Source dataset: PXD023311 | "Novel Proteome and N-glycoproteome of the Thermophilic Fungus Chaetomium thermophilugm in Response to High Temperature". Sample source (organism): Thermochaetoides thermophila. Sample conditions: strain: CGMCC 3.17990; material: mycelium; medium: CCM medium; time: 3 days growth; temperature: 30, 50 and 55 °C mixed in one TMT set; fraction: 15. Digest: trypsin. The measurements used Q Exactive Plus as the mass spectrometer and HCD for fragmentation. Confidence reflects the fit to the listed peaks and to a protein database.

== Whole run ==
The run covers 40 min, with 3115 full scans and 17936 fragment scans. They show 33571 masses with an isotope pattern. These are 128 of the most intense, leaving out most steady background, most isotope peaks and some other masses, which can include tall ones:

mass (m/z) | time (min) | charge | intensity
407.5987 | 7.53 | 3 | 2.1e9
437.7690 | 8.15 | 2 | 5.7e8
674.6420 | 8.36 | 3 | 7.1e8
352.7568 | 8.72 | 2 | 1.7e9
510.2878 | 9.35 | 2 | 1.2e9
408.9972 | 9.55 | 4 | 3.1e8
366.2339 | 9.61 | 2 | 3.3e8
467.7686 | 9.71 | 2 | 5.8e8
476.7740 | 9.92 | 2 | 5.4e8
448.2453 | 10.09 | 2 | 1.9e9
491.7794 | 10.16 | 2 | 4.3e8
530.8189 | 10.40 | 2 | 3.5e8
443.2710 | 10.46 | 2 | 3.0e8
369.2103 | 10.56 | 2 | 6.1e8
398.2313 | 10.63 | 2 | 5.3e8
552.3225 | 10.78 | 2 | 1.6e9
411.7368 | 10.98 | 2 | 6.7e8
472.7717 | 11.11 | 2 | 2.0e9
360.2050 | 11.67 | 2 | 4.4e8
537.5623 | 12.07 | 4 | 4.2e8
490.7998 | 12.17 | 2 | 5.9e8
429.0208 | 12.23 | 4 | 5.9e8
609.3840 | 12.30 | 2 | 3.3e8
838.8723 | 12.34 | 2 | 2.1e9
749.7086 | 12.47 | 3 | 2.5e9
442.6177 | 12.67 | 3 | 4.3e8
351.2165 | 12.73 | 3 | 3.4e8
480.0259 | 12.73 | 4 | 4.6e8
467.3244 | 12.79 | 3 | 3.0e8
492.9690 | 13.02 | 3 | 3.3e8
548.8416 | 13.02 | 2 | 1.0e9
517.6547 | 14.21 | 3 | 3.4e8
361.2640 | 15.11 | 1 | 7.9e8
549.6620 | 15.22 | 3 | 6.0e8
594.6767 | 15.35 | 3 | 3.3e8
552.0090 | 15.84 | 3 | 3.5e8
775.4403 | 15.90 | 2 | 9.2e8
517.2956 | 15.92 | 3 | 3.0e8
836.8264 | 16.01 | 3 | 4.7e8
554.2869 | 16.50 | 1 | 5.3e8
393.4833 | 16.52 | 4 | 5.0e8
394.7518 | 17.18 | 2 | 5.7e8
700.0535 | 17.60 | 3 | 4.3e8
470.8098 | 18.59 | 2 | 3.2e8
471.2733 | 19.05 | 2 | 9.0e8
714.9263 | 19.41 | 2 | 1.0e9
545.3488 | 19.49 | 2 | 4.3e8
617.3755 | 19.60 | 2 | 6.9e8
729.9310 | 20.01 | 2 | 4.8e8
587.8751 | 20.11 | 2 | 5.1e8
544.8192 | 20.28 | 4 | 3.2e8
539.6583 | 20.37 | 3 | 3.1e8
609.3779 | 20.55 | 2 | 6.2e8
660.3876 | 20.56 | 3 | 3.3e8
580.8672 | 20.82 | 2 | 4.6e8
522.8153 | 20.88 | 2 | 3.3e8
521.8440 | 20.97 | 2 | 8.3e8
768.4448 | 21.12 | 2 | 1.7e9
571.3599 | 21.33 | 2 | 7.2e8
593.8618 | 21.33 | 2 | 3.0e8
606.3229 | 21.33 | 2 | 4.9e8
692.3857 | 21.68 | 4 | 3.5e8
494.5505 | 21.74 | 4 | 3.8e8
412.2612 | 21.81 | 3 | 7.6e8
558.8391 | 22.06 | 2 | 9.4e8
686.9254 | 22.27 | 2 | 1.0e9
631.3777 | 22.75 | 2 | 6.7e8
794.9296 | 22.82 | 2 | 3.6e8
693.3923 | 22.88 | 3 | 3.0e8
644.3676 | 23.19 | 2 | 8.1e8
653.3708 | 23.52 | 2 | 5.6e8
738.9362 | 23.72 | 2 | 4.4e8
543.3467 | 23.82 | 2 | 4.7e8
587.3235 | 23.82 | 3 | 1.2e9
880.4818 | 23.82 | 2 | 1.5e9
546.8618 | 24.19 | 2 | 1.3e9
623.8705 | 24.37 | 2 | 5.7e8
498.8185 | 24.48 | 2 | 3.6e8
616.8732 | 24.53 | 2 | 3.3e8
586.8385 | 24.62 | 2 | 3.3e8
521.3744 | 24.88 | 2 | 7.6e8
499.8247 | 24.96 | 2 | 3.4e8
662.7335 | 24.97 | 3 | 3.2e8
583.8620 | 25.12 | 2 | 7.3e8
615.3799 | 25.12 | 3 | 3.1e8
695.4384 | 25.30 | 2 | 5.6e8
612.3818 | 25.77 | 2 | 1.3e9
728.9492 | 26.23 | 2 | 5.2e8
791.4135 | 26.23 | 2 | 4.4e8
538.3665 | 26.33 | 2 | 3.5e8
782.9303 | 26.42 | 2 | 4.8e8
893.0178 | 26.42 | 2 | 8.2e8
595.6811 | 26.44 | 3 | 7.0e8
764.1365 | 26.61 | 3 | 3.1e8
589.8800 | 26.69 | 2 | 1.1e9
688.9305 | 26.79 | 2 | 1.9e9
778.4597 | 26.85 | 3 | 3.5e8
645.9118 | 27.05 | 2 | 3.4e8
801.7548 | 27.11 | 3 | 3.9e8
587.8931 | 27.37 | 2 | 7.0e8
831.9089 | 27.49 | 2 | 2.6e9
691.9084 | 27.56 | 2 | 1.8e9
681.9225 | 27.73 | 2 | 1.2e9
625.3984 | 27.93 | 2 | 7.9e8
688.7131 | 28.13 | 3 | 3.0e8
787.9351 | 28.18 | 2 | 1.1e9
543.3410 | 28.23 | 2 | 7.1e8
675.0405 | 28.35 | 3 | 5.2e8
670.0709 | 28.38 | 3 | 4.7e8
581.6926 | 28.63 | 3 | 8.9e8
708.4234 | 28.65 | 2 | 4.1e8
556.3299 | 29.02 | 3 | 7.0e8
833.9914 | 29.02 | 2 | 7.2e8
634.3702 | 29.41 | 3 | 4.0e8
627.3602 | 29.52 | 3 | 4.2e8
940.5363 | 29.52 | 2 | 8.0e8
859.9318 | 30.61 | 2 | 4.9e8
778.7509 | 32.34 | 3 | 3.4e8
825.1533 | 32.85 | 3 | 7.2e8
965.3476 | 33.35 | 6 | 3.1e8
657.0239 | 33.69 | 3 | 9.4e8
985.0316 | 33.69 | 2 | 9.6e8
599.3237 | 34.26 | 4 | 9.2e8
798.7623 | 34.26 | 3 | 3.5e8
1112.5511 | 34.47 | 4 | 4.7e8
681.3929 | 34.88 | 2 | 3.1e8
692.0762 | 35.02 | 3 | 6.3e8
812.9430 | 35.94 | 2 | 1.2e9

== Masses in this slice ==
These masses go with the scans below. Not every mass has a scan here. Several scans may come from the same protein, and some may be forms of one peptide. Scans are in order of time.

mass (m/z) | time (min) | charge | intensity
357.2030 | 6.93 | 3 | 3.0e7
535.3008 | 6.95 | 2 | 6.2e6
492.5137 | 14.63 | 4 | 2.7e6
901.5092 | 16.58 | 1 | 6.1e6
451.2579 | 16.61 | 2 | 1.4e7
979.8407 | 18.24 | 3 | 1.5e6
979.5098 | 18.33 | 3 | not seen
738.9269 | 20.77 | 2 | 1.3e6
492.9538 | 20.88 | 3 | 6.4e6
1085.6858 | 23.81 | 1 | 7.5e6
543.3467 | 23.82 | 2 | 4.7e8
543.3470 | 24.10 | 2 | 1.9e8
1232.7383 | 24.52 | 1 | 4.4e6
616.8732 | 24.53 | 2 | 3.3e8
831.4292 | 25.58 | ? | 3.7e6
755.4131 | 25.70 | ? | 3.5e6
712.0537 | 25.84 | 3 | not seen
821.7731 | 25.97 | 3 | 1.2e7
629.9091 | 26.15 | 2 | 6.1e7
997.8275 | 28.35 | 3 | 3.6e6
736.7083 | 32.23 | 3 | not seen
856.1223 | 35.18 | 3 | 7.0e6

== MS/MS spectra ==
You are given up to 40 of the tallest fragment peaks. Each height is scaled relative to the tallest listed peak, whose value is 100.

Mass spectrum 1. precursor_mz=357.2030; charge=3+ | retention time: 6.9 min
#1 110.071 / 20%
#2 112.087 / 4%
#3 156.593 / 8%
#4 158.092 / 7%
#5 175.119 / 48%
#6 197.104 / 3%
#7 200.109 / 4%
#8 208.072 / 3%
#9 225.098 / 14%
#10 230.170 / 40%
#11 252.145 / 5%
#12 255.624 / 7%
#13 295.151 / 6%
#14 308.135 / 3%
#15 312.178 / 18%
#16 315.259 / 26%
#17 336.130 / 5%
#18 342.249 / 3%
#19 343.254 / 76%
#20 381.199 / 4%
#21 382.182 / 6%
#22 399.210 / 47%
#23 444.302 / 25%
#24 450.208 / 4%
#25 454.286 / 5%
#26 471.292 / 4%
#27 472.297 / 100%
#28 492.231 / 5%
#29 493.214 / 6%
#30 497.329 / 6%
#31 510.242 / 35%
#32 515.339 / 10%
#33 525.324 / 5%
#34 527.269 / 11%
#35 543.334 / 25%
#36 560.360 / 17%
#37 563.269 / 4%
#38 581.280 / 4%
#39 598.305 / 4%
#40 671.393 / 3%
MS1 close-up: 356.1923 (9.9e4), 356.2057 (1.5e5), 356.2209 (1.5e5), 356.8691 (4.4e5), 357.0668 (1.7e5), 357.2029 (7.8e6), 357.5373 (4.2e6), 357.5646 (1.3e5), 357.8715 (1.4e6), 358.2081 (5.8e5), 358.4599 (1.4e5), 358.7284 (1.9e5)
Best candidate: [TMT6plex]-LEAQSHR, probability 99%
From: Proteasome subunit alpha type (CTHT_0069850, G0SHF6, Chaetomium thermophilum)
Fragment matches:
175.119,y(1) +R
312.178,y(2) +H
156.593,y(2)++
399.210,y(3) +S
200.109,y(3)++
527.269,y(4) +Q
598.305,y(5) +A
343.254,b(1) +[TMT6plex]-L
472.297,b(2) +E
543.334,b(3) +A
671.393,b(4) +Q
158.092,y(1)-NH3
295.151,y(2)-NH3
381.199,y(3)-H2O
382.182,y(3)-NH3
510.242,y(4)-NH3
255.624,y(4)-NH3++
581.280,y(5)-NH3
454.286,b(2)-H2O
525.324,b(3)-H2O
315.259,a(1)
444.302,a(2)
515.339,a(3)
197.104,SH-CO internal
225.098,SH internal
110.071,imm. H
112.087,imm. R-NH3
230.170,tag ion

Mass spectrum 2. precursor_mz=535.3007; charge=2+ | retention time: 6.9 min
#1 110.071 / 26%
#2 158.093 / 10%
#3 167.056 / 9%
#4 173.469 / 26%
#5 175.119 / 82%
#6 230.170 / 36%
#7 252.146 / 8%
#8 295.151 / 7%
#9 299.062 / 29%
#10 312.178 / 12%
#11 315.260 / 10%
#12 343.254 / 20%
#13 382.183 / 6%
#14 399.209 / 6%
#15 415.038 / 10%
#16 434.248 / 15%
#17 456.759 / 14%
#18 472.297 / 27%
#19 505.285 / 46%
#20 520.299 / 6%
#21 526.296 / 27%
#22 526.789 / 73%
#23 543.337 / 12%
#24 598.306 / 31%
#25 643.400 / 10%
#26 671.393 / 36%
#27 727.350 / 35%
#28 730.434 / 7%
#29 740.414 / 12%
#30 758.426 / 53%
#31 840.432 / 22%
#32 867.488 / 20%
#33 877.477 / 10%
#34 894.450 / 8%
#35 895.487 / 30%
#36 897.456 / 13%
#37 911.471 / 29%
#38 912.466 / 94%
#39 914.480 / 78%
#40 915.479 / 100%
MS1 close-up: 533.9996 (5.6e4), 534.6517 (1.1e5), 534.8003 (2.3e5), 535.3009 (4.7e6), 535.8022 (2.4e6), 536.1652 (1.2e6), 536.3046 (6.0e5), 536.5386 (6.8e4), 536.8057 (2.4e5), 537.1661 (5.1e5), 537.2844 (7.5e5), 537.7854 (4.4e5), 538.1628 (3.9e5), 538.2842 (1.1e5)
Same neutral mass as scan 1, at another charge and at about the same time. Recurring here: that scan's b(1), b(2), b(3), b(4), y(1), y(2), y(3) and y(5).
Best candidate: [TMT6plex]-LEAQSHR, probability 99%
From: Proteasome subunit alpha type (CTHT_0069850, G0SHF6, Chaetomium thermophilum)
Fragment matches:
175.119,y(1) +R
312.178,y(2) +H
399.209,y(3) +S
598.306,y(5) +AQ
727.350,y(6) +E
343.254,b(1) +[TMT6plex]-L
472.297,b(2) +E
543.337,b(3) +A
671.393,b(4) +Q
758.426,b(5) +S
895.487,b(6) +H
158.093,y(1)-NH3
295.151,y(2)-NH3
382.183,y(3)-NH3
740.414,b(5)-H2O
877.477,b(6)-H2O
315.260,a(1)
643.400,a(4)
730.434,a(5)
867.488,a(6)
526.296,prec-H2O++
526.789,prec-NH3++
110.071,imm. H
230.170,tag ion

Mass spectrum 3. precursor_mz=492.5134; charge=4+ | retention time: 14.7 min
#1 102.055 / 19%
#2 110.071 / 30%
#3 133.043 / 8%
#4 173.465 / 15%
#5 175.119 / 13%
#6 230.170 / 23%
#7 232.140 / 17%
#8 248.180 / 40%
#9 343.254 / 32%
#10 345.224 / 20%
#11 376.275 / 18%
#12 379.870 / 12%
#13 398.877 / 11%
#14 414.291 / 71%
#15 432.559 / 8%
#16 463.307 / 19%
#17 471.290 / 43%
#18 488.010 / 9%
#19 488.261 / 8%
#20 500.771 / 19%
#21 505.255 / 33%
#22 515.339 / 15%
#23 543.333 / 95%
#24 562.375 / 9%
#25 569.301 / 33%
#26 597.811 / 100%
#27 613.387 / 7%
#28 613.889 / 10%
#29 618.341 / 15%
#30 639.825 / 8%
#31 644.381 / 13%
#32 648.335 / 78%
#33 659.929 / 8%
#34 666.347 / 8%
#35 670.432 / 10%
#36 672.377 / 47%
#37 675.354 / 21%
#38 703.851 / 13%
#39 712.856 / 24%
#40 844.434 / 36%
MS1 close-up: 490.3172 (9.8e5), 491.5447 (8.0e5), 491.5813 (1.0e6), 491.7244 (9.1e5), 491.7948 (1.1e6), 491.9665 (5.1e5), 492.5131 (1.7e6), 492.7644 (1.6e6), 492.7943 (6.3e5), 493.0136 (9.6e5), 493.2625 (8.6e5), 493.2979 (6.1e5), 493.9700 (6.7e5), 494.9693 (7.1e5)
Best candidate: [TMT6plex]-LAEETGHRPEIC[Carbamidomethyl]IGR, probability 99%
From: Metallo-beta-lactamase domain-containing protein (CTHT_0037880, G0S880, Chaetomium thermophilum)
Fragment matches:
175.119,y(1) +R
232.140,y(2) +G
345.224,y(3) +I
505.255,y(4) +C[Carbamidomethyl]
618.341,y(5) +I
844.434,y(7) +PE
500.771,y(8)++ +R
569.301,y(9)++ +H
379.870,y(9)+++
597.811,y(10)++ +G
398.877,y(10)+++
648.335,y(11)++ +T
432.559,y(11)+++
712.856,y(12)++ +E
343.254,b(1) +[TMT6plex]-L
414.291,b(2) +A
543.333,b(3) +E
672.377,b(4) +E
675.354,b(10)++
488.261,b(11)+++ +I
639.825,y(11)-NH3++
703.851,y(12)-H2O++
666.347,b(10)-H2O++
515.339,a(3)
644.381,a(4)
488.010,prec-H2O++++
102.055,imm. E
110.071,imm. H
133.043,imm. C(cam)
230.170,tag ion

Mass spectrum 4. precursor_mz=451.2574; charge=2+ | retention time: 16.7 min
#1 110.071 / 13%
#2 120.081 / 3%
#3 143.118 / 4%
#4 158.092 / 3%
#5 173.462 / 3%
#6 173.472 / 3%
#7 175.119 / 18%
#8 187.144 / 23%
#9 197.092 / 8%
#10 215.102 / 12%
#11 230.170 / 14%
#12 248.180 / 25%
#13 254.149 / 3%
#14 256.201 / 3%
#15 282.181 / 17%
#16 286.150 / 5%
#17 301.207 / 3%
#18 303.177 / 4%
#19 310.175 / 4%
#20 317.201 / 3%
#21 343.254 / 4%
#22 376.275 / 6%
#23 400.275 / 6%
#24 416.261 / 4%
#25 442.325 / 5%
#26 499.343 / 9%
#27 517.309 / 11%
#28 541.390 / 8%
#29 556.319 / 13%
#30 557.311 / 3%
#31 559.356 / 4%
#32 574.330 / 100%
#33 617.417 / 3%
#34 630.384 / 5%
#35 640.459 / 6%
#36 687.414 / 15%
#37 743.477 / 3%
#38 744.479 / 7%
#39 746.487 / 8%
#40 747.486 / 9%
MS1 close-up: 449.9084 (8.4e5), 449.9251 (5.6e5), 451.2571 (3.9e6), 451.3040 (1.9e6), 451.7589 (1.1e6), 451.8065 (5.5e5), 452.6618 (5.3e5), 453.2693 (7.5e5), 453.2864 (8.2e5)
Best candidate: [Acetyl]-ATIGTLQR, probability 99%
From: Phosphoprotein phosphatase-like protein (CTHT_0035490, G0S6T1, Chaetomium thermophilum)
Fragment matches:
175.119,y(1) +R
303.177,y(2) +Q
416.261,y(3) +L
517.309,y(4) +T
574.330,y(5) +G
687.414,y(6) +I
215.102,b(2) +[Acetyl]-AT
158.092,y(1)-NH3
286.150,y(2)-NH3
556.319,y(5)-H2O
197.092,b(2)-H2O
310.175,b(3)-H2O

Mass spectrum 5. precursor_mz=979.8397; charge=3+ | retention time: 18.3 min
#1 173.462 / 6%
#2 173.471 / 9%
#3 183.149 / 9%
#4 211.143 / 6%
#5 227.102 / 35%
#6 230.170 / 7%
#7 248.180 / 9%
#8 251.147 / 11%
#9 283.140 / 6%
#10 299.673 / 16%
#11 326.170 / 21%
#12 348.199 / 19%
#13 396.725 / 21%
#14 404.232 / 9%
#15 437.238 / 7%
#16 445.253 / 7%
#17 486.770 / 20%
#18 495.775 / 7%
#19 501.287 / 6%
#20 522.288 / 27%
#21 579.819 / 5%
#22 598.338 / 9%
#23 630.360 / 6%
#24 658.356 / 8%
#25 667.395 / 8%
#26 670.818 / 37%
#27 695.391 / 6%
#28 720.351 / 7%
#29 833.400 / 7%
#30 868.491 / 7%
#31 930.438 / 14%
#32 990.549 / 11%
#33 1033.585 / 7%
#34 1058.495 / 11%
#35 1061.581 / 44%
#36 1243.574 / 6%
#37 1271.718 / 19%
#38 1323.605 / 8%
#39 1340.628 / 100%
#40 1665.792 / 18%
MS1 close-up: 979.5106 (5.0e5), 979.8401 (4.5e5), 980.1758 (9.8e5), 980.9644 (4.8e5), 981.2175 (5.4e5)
Best candidate: [TMT6plex]-SSPPPPPTAPLPEVPGQQGQQQQGER via the M+1 peak, probability 90%
From: Uncharacterized protein (CTHT_0005490, G0RY55, Chaetomium thermophilum)
Fragment matches:
930.438,y(8)
1058.495,y(9) +Q
1243.574,y(11) +GQ
1340.628,y(12) +P
670.818,y(12)++
720.351,y(13)++ +V
1665.792,y(15) +PE
833.400,y(15)++
404.232,b(2) +[TMT6plex]-SS
501.287,b(3) +P
598.338,b(4) +P
695.391,b(5) +P
990.549,b(8) +PPT
1061.581,b(9) +A
1271.718,b(11) +PL
1323.605,y(12)-NH3
667.395,a(5)
1033.585,a(9)
183.149,PL-CO internal
211.143,PL internal
227.102,PE internal
283.140,PGQ internal
326.170,PEV internal
437.238,PLPE internal
230.170,tag ion

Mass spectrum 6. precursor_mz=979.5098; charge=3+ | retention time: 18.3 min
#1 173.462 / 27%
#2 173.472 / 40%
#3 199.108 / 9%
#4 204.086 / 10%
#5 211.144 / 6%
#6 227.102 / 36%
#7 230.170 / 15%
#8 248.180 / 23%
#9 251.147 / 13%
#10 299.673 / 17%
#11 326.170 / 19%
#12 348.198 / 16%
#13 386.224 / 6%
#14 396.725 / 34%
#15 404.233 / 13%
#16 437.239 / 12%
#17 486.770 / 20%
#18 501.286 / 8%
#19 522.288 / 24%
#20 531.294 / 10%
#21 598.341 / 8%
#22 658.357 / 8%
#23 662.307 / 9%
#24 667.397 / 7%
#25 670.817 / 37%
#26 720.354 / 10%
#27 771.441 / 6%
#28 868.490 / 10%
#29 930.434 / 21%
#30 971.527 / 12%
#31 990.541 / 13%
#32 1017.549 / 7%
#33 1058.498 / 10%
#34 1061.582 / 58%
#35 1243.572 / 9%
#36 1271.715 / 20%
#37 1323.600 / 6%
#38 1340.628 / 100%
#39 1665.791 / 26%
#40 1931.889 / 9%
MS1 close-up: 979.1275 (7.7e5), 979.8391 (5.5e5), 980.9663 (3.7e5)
Best candidate: [TMT6plex]-SSPPPPPTAPLPEVPGQQGQQQQGER, probability 90%
From: Uncharacterized protein (CTHT_0005490, G0RY55, Chaetomium thermophilum)
Fragment matches:
930.434,y(8)
1058.498,y(9) +Q
1243.572,y(11) +GQ
1340.628,y(12) +P
670.817,y(12)++
720.354,y(13)++ +V
1665.791,y(15) +PE
404.233,b(2) +[TMT6plex]-SS
501.286,b(3) +P
598.341,b(4) +P
990.541,b(8)
1061.582,b(9) +A
1271.715,b(11) +PL
1323.600,y(12)-NH3
662.307,y(12)-NH3++
386.224,b(2)-H2O
199.108,PT internal
211.144,PL internal
227.102,PE internal
326.170,PEV internal
437.239,PLPE internal
230.170,tag ion

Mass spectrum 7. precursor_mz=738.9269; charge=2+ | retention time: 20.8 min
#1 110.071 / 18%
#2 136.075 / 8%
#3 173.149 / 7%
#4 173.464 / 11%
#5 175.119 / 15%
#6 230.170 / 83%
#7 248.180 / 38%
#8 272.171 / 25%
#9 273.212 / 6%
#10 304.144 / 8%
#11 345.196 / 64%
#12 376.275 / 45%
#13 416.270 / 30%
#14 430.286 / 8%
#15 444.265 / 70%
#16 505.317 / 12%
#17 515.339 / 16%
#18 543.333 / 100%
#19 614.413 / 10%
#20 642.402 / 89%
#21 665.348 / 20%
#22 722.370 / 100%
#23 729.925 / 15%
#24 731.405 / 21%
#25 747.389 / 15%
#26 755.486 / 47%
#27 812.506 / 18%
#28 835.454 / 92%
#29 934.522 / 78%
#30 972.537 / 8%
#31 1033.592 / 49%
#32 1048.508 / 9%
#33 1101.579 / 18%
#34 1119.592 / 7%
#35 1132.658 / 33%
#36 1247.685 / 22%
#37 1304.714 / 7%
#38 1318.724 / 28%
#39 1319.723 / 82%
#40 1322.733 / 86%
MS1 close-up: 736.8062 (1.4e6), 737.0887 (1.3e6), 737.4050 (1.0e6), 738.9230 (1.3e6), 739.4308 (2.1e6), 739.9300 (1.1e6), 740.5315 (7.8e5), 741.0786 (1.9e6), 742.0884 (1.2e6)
Best candidate: [TMT6plex]-DVVVLGC[Carbamidomethyl]EK[TMT6plex], probability 99%
From: Proteasome subunit alpha type (CTHT_0069850, G0SHF6, Chaetomium thermophilum)
Fragment matches:
376.275,y(1) +K[TMT6plex]
505.317,y(2) +E
665.348,y(3) +C[Carbamidomethyl]
722.370,y(4) +G
835.454,y(5) +L
934.522,y(6) +V
1033.592,y(7) +V
1132.658,y(8) +V
345.196,b(1) +[TMT6plex]-D
444.265,b(2) +V
543.333,b(3) +V
642.402,b(4) +V
755.486,b(5) +L
812.506,b(6) +G
972.537,b(7) +C[Carbamidomethyl]
1101.579,b(8) +E
416.270,a(2)
515.339,a(3)
729.925,prec-H2O++
230.170,tag ion

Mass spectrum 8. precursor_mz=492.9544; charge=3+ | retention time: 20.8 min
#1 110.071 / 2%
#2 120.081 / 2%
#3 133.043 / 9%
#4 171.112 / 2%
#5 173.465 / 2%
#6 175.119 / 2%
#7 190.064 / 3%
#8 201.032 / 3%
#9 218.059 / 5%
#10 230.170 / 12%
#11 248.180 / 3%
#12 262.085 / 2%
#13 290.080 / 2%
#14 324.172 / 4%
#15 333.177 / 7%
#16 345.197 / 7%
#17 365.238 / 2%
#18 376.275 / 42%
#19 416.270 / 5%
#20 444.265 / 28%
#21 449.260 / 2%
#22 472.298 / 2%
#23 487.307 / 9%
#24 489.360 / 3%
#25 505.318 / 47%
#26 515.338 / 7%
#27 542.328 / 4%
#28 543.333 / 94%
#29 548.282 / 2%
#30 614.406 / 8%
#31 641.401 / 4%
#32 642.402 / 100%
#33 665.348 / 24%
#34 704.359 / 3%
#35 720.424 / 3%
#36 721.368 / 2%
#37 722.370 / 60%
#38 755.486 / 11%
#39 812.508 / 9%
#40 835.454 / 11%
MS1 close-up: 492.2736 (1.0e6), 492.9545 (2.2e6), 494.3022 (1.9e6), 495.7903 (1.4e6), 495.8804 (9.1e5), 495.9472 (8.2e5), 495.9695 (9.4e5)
Same neutral mass as scan 7, in a different charge state and at about the same time. The peaks in common include that scan's b(4), b(5), b(6), y(1), y(2), y(3), y(4) and y(5).
Best candidate: [TMT6plex]-DVVVLGC[Carbamidomethyl]EK[TMT6plex], probability 99%
From: Proteasome subunit alpha type (CTHT_0069850, G0SHF6, Chaetomium thermophilum)
Fragment matches:
376.275,y(1) +K[TMT6plex]
505.318,y(2) +E
665.348,y(3) +C[Carbamidomethyl]
333.177,y(3)++
722.370,y(4) +G
835.454,y(5) +L
345.197,b(1) +[TMT6plex]-D
444.265,b(2) +V
543.333,b(3) +V
642.402,b(4) +V
755.486,b(5) +L
812.508,b(6) +G
487.307,y(2)-H2O
324.172,y(3)-H2O++
704.359,y(4)-H2O
416.270,a(2)
515.338,a(3)
614.406,a(4)
171.112,LG internal
190.064,GC[Carbamidomethyl]-CO internal
218.059,GC[Carbamidomethyl] internal
262.085,C[Carbamidomethyl]E-CO internal
290.080,C[Carbamidomethyl]E internal
133.043,imm. C(cam)
230.170,tag ion

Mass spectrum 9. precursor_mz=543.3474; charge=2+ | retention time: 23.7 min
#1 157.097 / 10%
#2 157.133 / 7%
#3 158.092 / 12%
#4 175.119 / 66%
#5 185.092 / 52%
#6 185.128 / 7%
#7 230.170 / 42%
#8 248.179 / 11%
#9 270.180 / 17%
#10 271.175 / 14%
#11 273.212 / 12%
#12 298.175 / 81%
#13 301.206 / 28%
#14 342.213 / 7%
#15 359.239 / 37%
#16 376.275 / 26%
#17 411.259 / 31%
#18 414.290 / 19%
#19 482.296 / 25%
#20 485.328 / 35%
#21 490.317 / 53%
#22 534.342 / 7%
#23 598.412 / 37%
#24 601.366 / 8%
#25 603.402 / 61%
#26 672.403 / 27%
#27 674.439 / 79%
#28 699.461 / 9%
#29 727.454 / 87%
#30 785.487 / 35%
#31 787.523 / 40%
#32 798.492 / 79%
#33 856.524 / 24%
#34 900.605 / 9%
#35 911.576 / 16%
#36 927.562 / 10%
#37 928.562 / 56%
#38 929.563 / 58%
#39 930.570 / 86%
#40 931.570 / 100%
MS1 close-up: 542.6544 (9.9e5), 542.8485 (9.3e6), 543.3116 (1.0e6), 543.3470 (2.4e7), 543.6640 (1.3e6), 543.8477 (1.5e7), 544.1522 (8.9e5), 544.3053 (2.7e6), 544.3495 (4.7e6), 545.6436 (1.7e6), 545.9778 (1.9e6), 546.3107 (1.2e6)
Best candidate: [TMT6plex]-AIALEALR, probability 99%
From: 60S ribosomal protein L10-like protein (CTHT_0063830, G0SEI1, Chaetomium thermophilum)
Fragment matches:
175.119,y(1) +R
359.239,y(3) +AL
601.366,y(5) +LE
672.403,y(6) +A
785.487,y(7) +I
301.206,b(1) +[TMT6plex]-A
414.290,b(2) +I
485.328,b(3) +A
598.412,b(4) +L
727.454,b(5) +E
798.492,b(6) +A
911.576,b(7) +L
158.092,y(1)-NH3
271.175,y(2)-NH3
342.213,y(3)-NH3
273.212,a(1)
699.461,a(5)
534.342,prec-H2O++
230.170,tag ion

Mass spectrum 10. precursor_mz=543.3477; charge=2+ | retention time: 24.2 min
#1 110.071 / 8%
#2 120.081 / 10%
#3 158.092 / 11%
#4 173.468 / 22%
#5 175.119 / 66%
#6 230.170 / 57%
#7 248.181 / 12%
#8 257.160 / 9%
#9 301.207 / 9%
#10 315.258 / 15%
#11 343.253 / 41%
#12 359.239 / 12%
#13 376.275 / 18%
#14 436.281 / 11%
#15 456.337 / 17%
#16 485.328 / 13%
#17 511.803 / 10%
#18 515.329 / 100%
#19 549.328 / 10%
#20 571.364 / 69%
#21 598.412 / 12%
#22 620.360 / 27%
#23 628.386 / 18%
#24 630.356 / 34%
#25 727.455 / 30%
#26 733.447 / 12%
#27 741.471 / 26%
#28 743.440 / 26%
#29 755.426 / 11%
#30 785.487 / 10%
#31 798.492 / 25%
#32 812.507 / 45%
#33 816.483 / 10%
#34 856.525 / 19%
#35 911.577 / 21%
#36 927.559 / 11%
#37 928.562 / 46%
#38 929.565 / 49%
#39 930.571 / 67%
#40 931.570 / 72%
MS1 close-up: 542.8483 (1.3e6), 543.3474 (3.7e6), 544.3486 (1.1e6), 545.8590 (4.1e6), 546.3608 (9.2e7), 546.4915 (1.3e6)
Same precursor as scan 9. Shared peaks include scan 9's b(3), b(4), b(5), b(6), b(7), y(1), y(3) and y(7).
Best candidate: [TMT6plex]-AIALEALR, probability 90%
From: 60S ribosomal protein L10-like protein (CTHT_0063830, G0SEI1, Chaetomium thermophilum)
Fragment matches:
175.119,y(1) +R
359.239,y(3) +AL
785.487,y(7)
301.207,b(1) +[TMT6plex]-A
485.328,b(3) +IA
598.412,b(4) +L
727.455,b(5) +E
798.492,b(6) +A
911.577,b(7) +L
158.092,y(1)-NH3
230.170,tag ion

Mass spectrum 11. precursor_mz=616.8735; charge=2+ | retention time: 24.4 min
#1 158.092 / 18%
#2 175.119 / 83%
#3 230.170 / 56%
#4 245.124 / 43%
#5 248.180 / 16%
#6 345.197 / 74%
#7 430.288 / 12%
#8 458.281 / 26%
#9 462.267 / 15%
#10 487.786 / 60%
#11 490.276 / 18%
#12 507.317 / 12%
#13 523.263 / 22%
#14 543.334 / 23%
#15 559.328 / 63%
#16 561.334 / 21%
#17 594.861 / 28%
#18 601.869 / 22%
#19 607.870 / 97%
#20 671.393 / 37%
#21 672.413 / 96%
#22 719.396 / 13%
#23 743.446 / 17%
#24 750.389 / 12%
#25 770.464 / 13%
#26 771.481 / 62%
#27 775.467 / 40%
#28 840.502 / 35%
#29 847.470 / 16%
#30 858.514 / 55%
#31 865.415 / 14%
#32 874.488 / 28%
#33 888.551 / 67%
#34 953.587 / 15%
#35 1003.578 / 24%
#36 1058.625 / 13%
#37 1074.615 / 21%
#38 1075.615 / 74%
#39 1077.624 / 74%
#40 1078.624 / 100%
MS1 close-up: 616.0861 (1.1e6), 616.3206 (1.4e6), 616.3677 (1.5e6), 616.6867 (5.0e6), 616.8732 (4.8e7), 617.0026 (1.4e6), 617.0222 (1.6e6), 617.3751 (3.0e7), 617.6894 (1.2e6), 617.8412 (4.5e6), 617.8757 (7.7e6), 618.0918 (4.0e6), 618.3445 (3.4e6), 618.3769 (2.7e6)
Best candidate: [TMT6plex]-DLTIVSLSR, probability 99%
From: Pyruvate dehydrogenase E1 component subunit beta, mitochondrial (CTHT_0006350, G0RYE0, Chaetomium thermophilum)
Fragment matches:
175.119,y(1) +R
462.267,y(4) +SLS
561.334,y(5) +V
775.467,y(7) +TI
888.551,y(8) +L
345.197,b(1) +[TMT6plex]-D
458.281,b(2) +L
559.328,b(3) +T
672.413,b(4) +I
771.481,b(5) +V
858.514,b(6) +S
1058.625,b(8) +LS
158.092,y(1)-NH3
245.124,y(2)-NH3
840.502,b(6)-H2O
953.587,b(7)-H2O
430.288,a(2)
607.870,prec-H2O++
230.170,tag ion

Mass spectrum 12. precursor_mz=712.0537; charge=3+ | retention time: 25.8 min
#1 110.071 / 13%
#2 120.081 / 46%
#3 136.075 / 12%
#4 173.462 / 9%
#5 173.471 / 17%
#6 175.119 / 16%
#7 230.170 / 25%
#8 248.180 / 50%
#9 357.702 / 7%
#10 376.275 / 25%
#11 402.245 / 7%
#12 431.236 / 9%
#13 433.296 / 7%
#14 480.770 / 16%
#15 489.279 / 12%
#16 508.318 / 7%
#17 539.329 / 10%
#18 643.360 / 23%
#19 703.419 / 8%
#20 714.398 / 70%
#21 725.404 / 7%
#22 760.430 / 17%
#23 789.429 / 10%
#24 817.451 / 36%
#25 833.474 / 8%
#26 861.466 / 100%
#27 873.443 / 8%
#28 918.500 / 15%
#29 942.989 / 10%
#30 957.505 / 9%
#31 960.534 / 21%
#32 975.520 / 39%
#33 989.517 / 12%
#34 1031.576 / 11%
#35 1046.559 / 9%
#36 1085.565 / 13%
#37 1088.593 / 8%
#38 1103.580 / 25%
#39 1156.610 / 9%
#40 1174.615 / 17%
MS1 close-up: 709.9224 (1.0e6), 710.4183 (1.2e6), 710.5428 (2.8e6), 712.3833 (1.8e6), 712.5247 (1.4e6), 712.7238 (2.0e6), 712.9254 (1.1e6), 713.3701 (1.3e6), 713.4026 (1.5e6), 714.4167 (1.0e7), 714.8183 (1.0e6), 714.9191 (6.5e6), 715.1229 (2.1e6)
Best candidate: [TMT6plex]-GQLDAFVAGAGTGGTISGVAR, probability 99%
From: Cysteine synthase 2 (CTHT_0060870, G0SF56, Chaetomium thermophilum)
Fragment matches:
175.119,y(1) +R
402.245,y(4) +GVA
489.279,y(5) +S
760.430,y(8) +GTI
817.451,y(9) +G
918.500,y(10) +T
975.520,y(11) +G
1046.559,y(12) +A
1103.580,y(13) +G
1174.615,y(14) +A
643.360,b(4)
714.398,b(5) +A
861.466,b(6) +F
960.534,b(7) +V
1031.576,b(8) +A
1088.593,b(9) +G
957.505,y(11)-H2O
1085.565,y(13)-H2O
1156.610,y(14)-H2O
833.474,a(6)
120.081,imm. F
230.170,tag ion

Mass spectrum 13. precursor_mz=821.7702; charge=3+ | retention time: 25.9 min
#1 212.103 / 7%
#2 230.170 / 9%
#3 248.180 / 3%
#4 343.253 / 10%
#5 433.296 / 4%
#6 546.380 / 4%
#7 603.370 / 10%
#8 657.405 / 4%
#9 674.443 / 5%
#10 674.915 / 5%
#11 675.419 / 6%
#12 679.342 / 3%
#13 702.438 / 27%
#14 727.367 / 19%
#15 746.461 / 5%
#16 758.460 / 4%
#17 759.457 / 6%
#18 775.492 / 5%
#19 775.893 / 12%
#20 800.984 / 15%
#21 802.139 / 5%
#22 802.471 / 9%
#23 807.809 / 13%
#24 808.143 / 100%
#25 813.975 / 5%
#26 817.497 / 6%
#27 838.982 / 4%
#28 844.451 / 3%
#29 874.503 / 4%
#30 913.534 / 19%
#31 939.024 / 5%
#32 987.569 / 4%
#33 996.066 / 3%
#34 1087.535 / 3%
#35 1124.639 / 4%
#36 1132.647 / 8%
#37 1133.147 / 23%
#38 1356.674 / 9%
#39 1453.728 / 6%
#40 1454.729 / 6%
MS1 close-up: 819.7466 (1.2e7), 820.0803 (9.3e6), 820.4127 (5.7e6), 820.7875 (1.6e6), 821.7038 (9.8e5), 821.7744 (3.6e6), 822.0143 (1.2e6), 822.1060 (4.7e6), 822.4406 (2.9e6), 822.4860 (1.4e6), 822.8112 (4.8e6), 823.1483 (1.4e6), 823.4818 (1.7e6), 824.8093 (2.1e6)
Best candidate: [TMT6plex]-LPYVPNPPPTANEDEAAIVAR, probability 90%
From: Carboxymuconolactone decarboxylase-like domain-containing protein (CTHT_0050930, G0SD90, Chaetomium thermophilum)
Fragment matches:
844.451,y(8)
1087.535,y(10) +NE
1356.674,y(13) +PTA
1453.728,y(14) +P
727.367,y(14)++
775.893,y(15)++ +P
343.253,b(1) +[TMT6plex]-L
603.370,b(3) +PY
702.438,b(4) +V
913.534,b(6) +PN
674.443,a(4)
230.170,tag ion
1454.729,y(14) isotope

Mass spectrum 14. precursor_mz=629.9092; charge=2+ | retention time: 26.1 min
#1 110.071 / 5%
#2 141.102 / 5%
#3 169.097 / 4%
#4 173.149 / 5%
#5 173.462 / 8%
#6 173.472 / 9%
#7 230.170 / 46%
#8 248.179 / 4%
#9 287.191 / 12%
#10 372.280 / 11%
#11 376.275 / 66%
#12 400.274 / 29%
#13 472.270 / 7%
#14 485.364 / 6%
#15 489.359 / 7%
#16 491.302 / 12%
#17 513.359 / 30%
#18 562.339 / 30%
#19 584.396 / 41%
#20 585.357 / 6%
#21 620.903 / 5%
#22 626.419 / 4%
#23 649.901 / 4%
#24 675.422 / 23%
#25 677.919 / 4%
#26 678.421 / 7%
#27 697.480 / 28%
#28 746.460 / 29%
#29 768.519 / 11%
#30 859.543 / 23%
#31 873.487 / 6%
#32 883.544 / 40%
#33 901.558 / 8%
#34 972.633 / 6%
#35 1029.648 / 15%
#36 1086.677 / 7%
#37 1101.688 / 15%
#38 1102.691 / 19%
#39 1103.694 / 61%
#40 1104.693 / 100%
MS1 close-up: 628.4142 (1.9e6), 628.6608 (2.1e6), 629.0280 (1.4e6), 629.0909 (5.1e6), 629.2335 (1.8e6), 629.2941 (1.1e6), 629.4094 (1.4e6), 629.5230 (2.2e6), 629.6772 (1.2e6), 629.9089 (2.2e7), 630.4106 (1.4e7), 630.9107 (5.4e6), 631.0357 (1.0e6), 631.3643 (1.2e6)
Best candidate: [TMT6plex]-GLLAIADK[TMT6plex], probability 99%
From: Orotidine 5'-phosphate decarboxylase (CTHT_0006880, G0RYJ1, Chaetomium thermophilum)
Fragment matches:
376.275,y(1) +K[TMT6plex]
491.302,y(2) +D
562.339,y(3) +A
675.422,y(4) +I
746.460,y(5) +A
859.543,y(6) +L
972.633,y(7) +L
287.191,b(1) +[TMT6plex]-G
400.274,b(2) +L
513.359,b(3) +L
584.396,b(4) +A
697.480,b(5) +I
768.519,b(6) +A
883.544,b(7) +D
372.280,a(2)
485.364,a(3)
620.903,prec-H2O++
230.170,tag ion

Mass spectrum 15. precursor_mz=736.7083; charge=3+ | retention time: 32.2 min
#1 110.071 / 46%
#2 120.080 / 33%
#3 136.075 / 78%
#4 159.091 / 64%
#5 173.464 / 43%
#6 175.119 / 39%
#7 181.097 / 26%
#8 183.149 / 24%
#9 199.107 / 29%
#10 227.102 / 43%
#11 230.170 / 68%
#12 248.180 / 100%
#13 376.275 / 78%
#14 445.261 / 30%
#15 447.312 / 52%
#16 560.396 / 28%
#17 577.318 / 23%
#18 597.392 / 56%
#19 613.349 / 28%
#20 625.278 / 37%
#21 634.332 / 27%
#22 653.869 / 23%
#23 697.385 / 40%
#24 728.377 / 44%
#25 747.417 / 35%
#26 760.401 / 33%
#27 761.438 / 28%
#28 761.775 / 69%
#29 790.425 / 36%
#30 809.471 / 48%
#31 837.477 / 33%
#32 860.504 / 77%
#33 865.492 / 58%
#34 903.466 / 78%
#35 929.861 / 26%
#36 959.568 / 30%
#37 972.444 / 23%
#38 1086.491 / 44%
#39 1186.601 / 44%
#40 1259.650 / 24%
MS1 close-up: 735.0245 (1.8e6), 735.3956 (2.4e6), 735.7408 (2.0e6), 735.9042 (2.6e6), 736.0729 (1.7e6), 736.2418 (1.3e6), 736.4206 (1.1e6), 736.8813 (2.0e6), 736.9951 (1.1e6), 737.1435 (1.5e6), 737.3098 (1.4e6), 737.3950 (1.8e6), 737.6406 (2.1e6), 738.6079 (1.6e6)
Best candidate: [TMT6plex]-GGTPADEDNYVLLLSQMR, probability 99%
From: chitinase (CTHT_0017780, G0S2M6, Chaetomium thermophilum)
Fragment matches:
175.119,y(1) +R
634.332,y(5)
747.417,y(6) +L
860.504,y(7) +L
959.568,y(8) +V
445.261,b(3) +[TMT6plex]-GGT
613.349,b(5) +PA
728.377,b(6) +D
972.444,b(8) +ED
1086.491,b(9) +N
136.075,imm. Y
230.170,tag ion

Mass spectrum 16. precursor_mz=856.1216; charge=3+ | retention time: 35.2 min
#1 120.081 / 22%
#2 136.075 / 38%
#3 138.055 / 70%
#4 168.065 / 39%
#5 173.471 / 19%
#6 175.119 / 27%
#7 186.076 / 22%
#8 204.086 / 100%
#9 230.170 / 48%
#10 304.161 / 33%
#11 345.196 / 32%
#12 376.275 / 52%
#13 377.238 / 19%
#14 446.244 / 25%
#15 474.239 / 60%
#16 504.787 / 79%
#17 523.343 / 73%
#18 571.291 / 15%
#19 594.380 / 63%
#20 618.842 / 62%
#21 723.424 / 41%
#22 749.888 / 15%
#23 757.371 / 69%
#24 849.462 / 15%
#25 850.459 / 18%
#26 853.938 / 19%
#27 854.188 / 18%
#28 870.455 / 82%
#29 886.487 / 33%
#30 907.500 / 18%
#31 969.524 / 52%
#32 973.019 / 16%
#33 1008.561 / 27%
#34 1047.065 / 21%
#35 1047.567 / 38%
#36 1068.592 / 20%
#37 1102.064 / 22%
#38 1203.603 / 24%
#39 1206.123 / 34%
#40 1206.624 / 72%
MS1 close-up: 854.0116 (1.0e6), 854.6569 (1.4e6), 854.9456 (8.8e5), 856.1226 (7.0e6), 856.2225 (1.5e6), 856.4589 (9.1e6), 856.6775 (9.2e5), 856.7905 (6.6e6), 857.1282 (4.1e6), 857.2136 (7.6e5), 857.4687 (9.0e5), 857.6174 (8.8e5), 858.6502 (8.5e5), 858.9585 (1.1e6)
Best candidate: [TMT6plex]-DEPWLVVFDLDAFK[TMT6plex]EER, probability 99%
From: chitinase (CTHT_0017780, G0S2M6, Chaetomium thermophilum)
Fragment matches:
175.119,y(1) +R
304.161,y(2) +E
1008.561,y(6)
504.787,y(6)++
618.842,y(8)++ +LD
749.888,y(10)++ +FD
1047.065,y(15)++
345.196,b(1) +[TMT6plex]-D
474.239,b(2) +E
571.291,b(3) +P
757.371,b(4) +W
870.455,b(5) +L
969.524,b(6) +V
1068.592,b(7) +V
446.244,a(2)
120.081,imm. F
230.170,tag ion
1047.567,y(15)++ isotope

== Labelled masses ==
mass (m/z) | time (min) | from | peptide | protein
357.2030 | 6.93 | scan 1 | [TMT6plex]-LEAQSHR | Proteasome subunit alpha type (G0SHF6)
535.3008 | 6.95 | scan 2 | [TMT6plex]-LEAQSHR | Proteasome subunit alpha type (G0SHF6)
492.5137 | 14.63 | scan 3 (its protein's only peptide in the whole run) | [TMT6plex]-LAEETGHRPEIC[Carbamidomethyl]IGR | Metallo-beta-lactamase domain-containing protein (G0S880) (rests on one peptide)
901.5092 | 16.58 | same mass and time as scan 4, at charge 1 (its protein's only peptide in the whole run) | [Acetyl]-ATIGTLQR | Phosphoprotein phosphatase-like protein (G0S6T1) (rests on one peptide)
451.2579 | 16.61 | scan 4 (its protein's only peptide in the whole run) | [Acetyl]-ATIGTLQR | Phosphoprotein phosphatase-like protein (G0S6T1) (rests on one peptide)
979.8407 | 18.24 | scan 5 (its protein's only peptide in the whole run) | [TMT6plex]-SSPPPPPTAPLPEVPGQQGQQQQGER via the M+1 peak | Uncharacterized protein (G0RY55) (rests on one peptide)
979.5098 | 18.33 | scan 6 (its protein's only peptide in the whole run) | [TMT6plex]-SSPPPPPTAPLPEVPGQQGQQQQGER | Uncharacterized protein (G0RY55) (rests on one peptide)
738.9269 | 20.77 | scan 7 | [TMT6plex]-DVVVLGC[Carbamidomethyl]EK[TMT6plex] | Proteasome subunit alpha type (G0SHF6)
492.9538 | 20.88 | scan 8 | [TMT6plex]-DVVVLGC[Carbamidomethyl]EK[TMT6plex] | Proteasome subunit alpha type (G0SHF6)
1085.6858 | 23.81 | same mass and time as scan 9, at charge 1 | [TMT6plex]-AIALEALR | 60S ribosomal protein L10-like protein (G0SEI1)
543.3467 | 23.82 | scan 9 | [TMT6plex]-AIALEALR | 60S ribosomal protein L10-like protein (G0SEI1)
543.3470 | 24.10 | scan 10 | [TMT6plex]-AIALEALR | 60S ribosomal protein L10-like protein (G0SEI1)
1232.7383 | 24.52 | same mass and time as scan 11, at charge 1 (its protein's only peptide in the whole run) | [TMT6plex]-DLTIVSLSR | CTHT_0006350 (rests on one peptide)
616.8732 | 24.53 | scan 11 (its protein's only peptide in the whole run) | [TMT6plex]-DLTIVSLSR | CTHT_0006350 (rests on one peptide)
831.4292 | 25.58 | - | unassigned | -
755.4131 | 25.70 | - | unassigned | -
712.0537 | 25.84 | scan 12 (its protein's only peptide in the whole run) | [TMT6plex]-GQLDAFVAGAGTGGTISGVAR | Cysteine synthase 2 (G0SF56) (rests on one peptide)
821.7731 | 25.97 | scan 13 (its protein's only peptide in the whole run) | [TMT6plex]-LPYVPNPPPTANEDEAAIVAR | Carboxymuconolactone decarboxylase-like domain-containing protein (G0SD90) (rests on one peptide)
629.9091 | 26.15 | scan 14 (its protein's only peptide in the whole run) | [TMT6plex]-GLLAIADK[TMT6plex] | Orotidine 5'-phosphate decarboxylase (G0RYJ1) (rests on one peptide)
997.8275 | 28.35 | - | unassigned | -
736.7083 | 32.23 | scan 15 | [TMT6plex]-GGTPADEDNYVLLLSQMR | chitinase (G0S2M6)
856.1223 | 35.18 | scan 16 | [TMT6plex]-DEPWLVVFDLDAFK[TMT6plex]EER | chitinase (G0S2M6)

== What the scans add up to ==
- Scans 1, 2, 7 and 8: 2 peptides of Proteasome subunit alpha type (CTHT_0069850, G0SHF6, Chaetomium thermophilum). These scans cover residues 41-49 and 92-98 of its 269 residues.
- Scans 15 and 16: 2 peptides of chitinase (CTHT_0017780, G0S2M6, Chaetomium thermophilum). These scans cover residues 40-57 and 1734-1750 of its 1842 residues.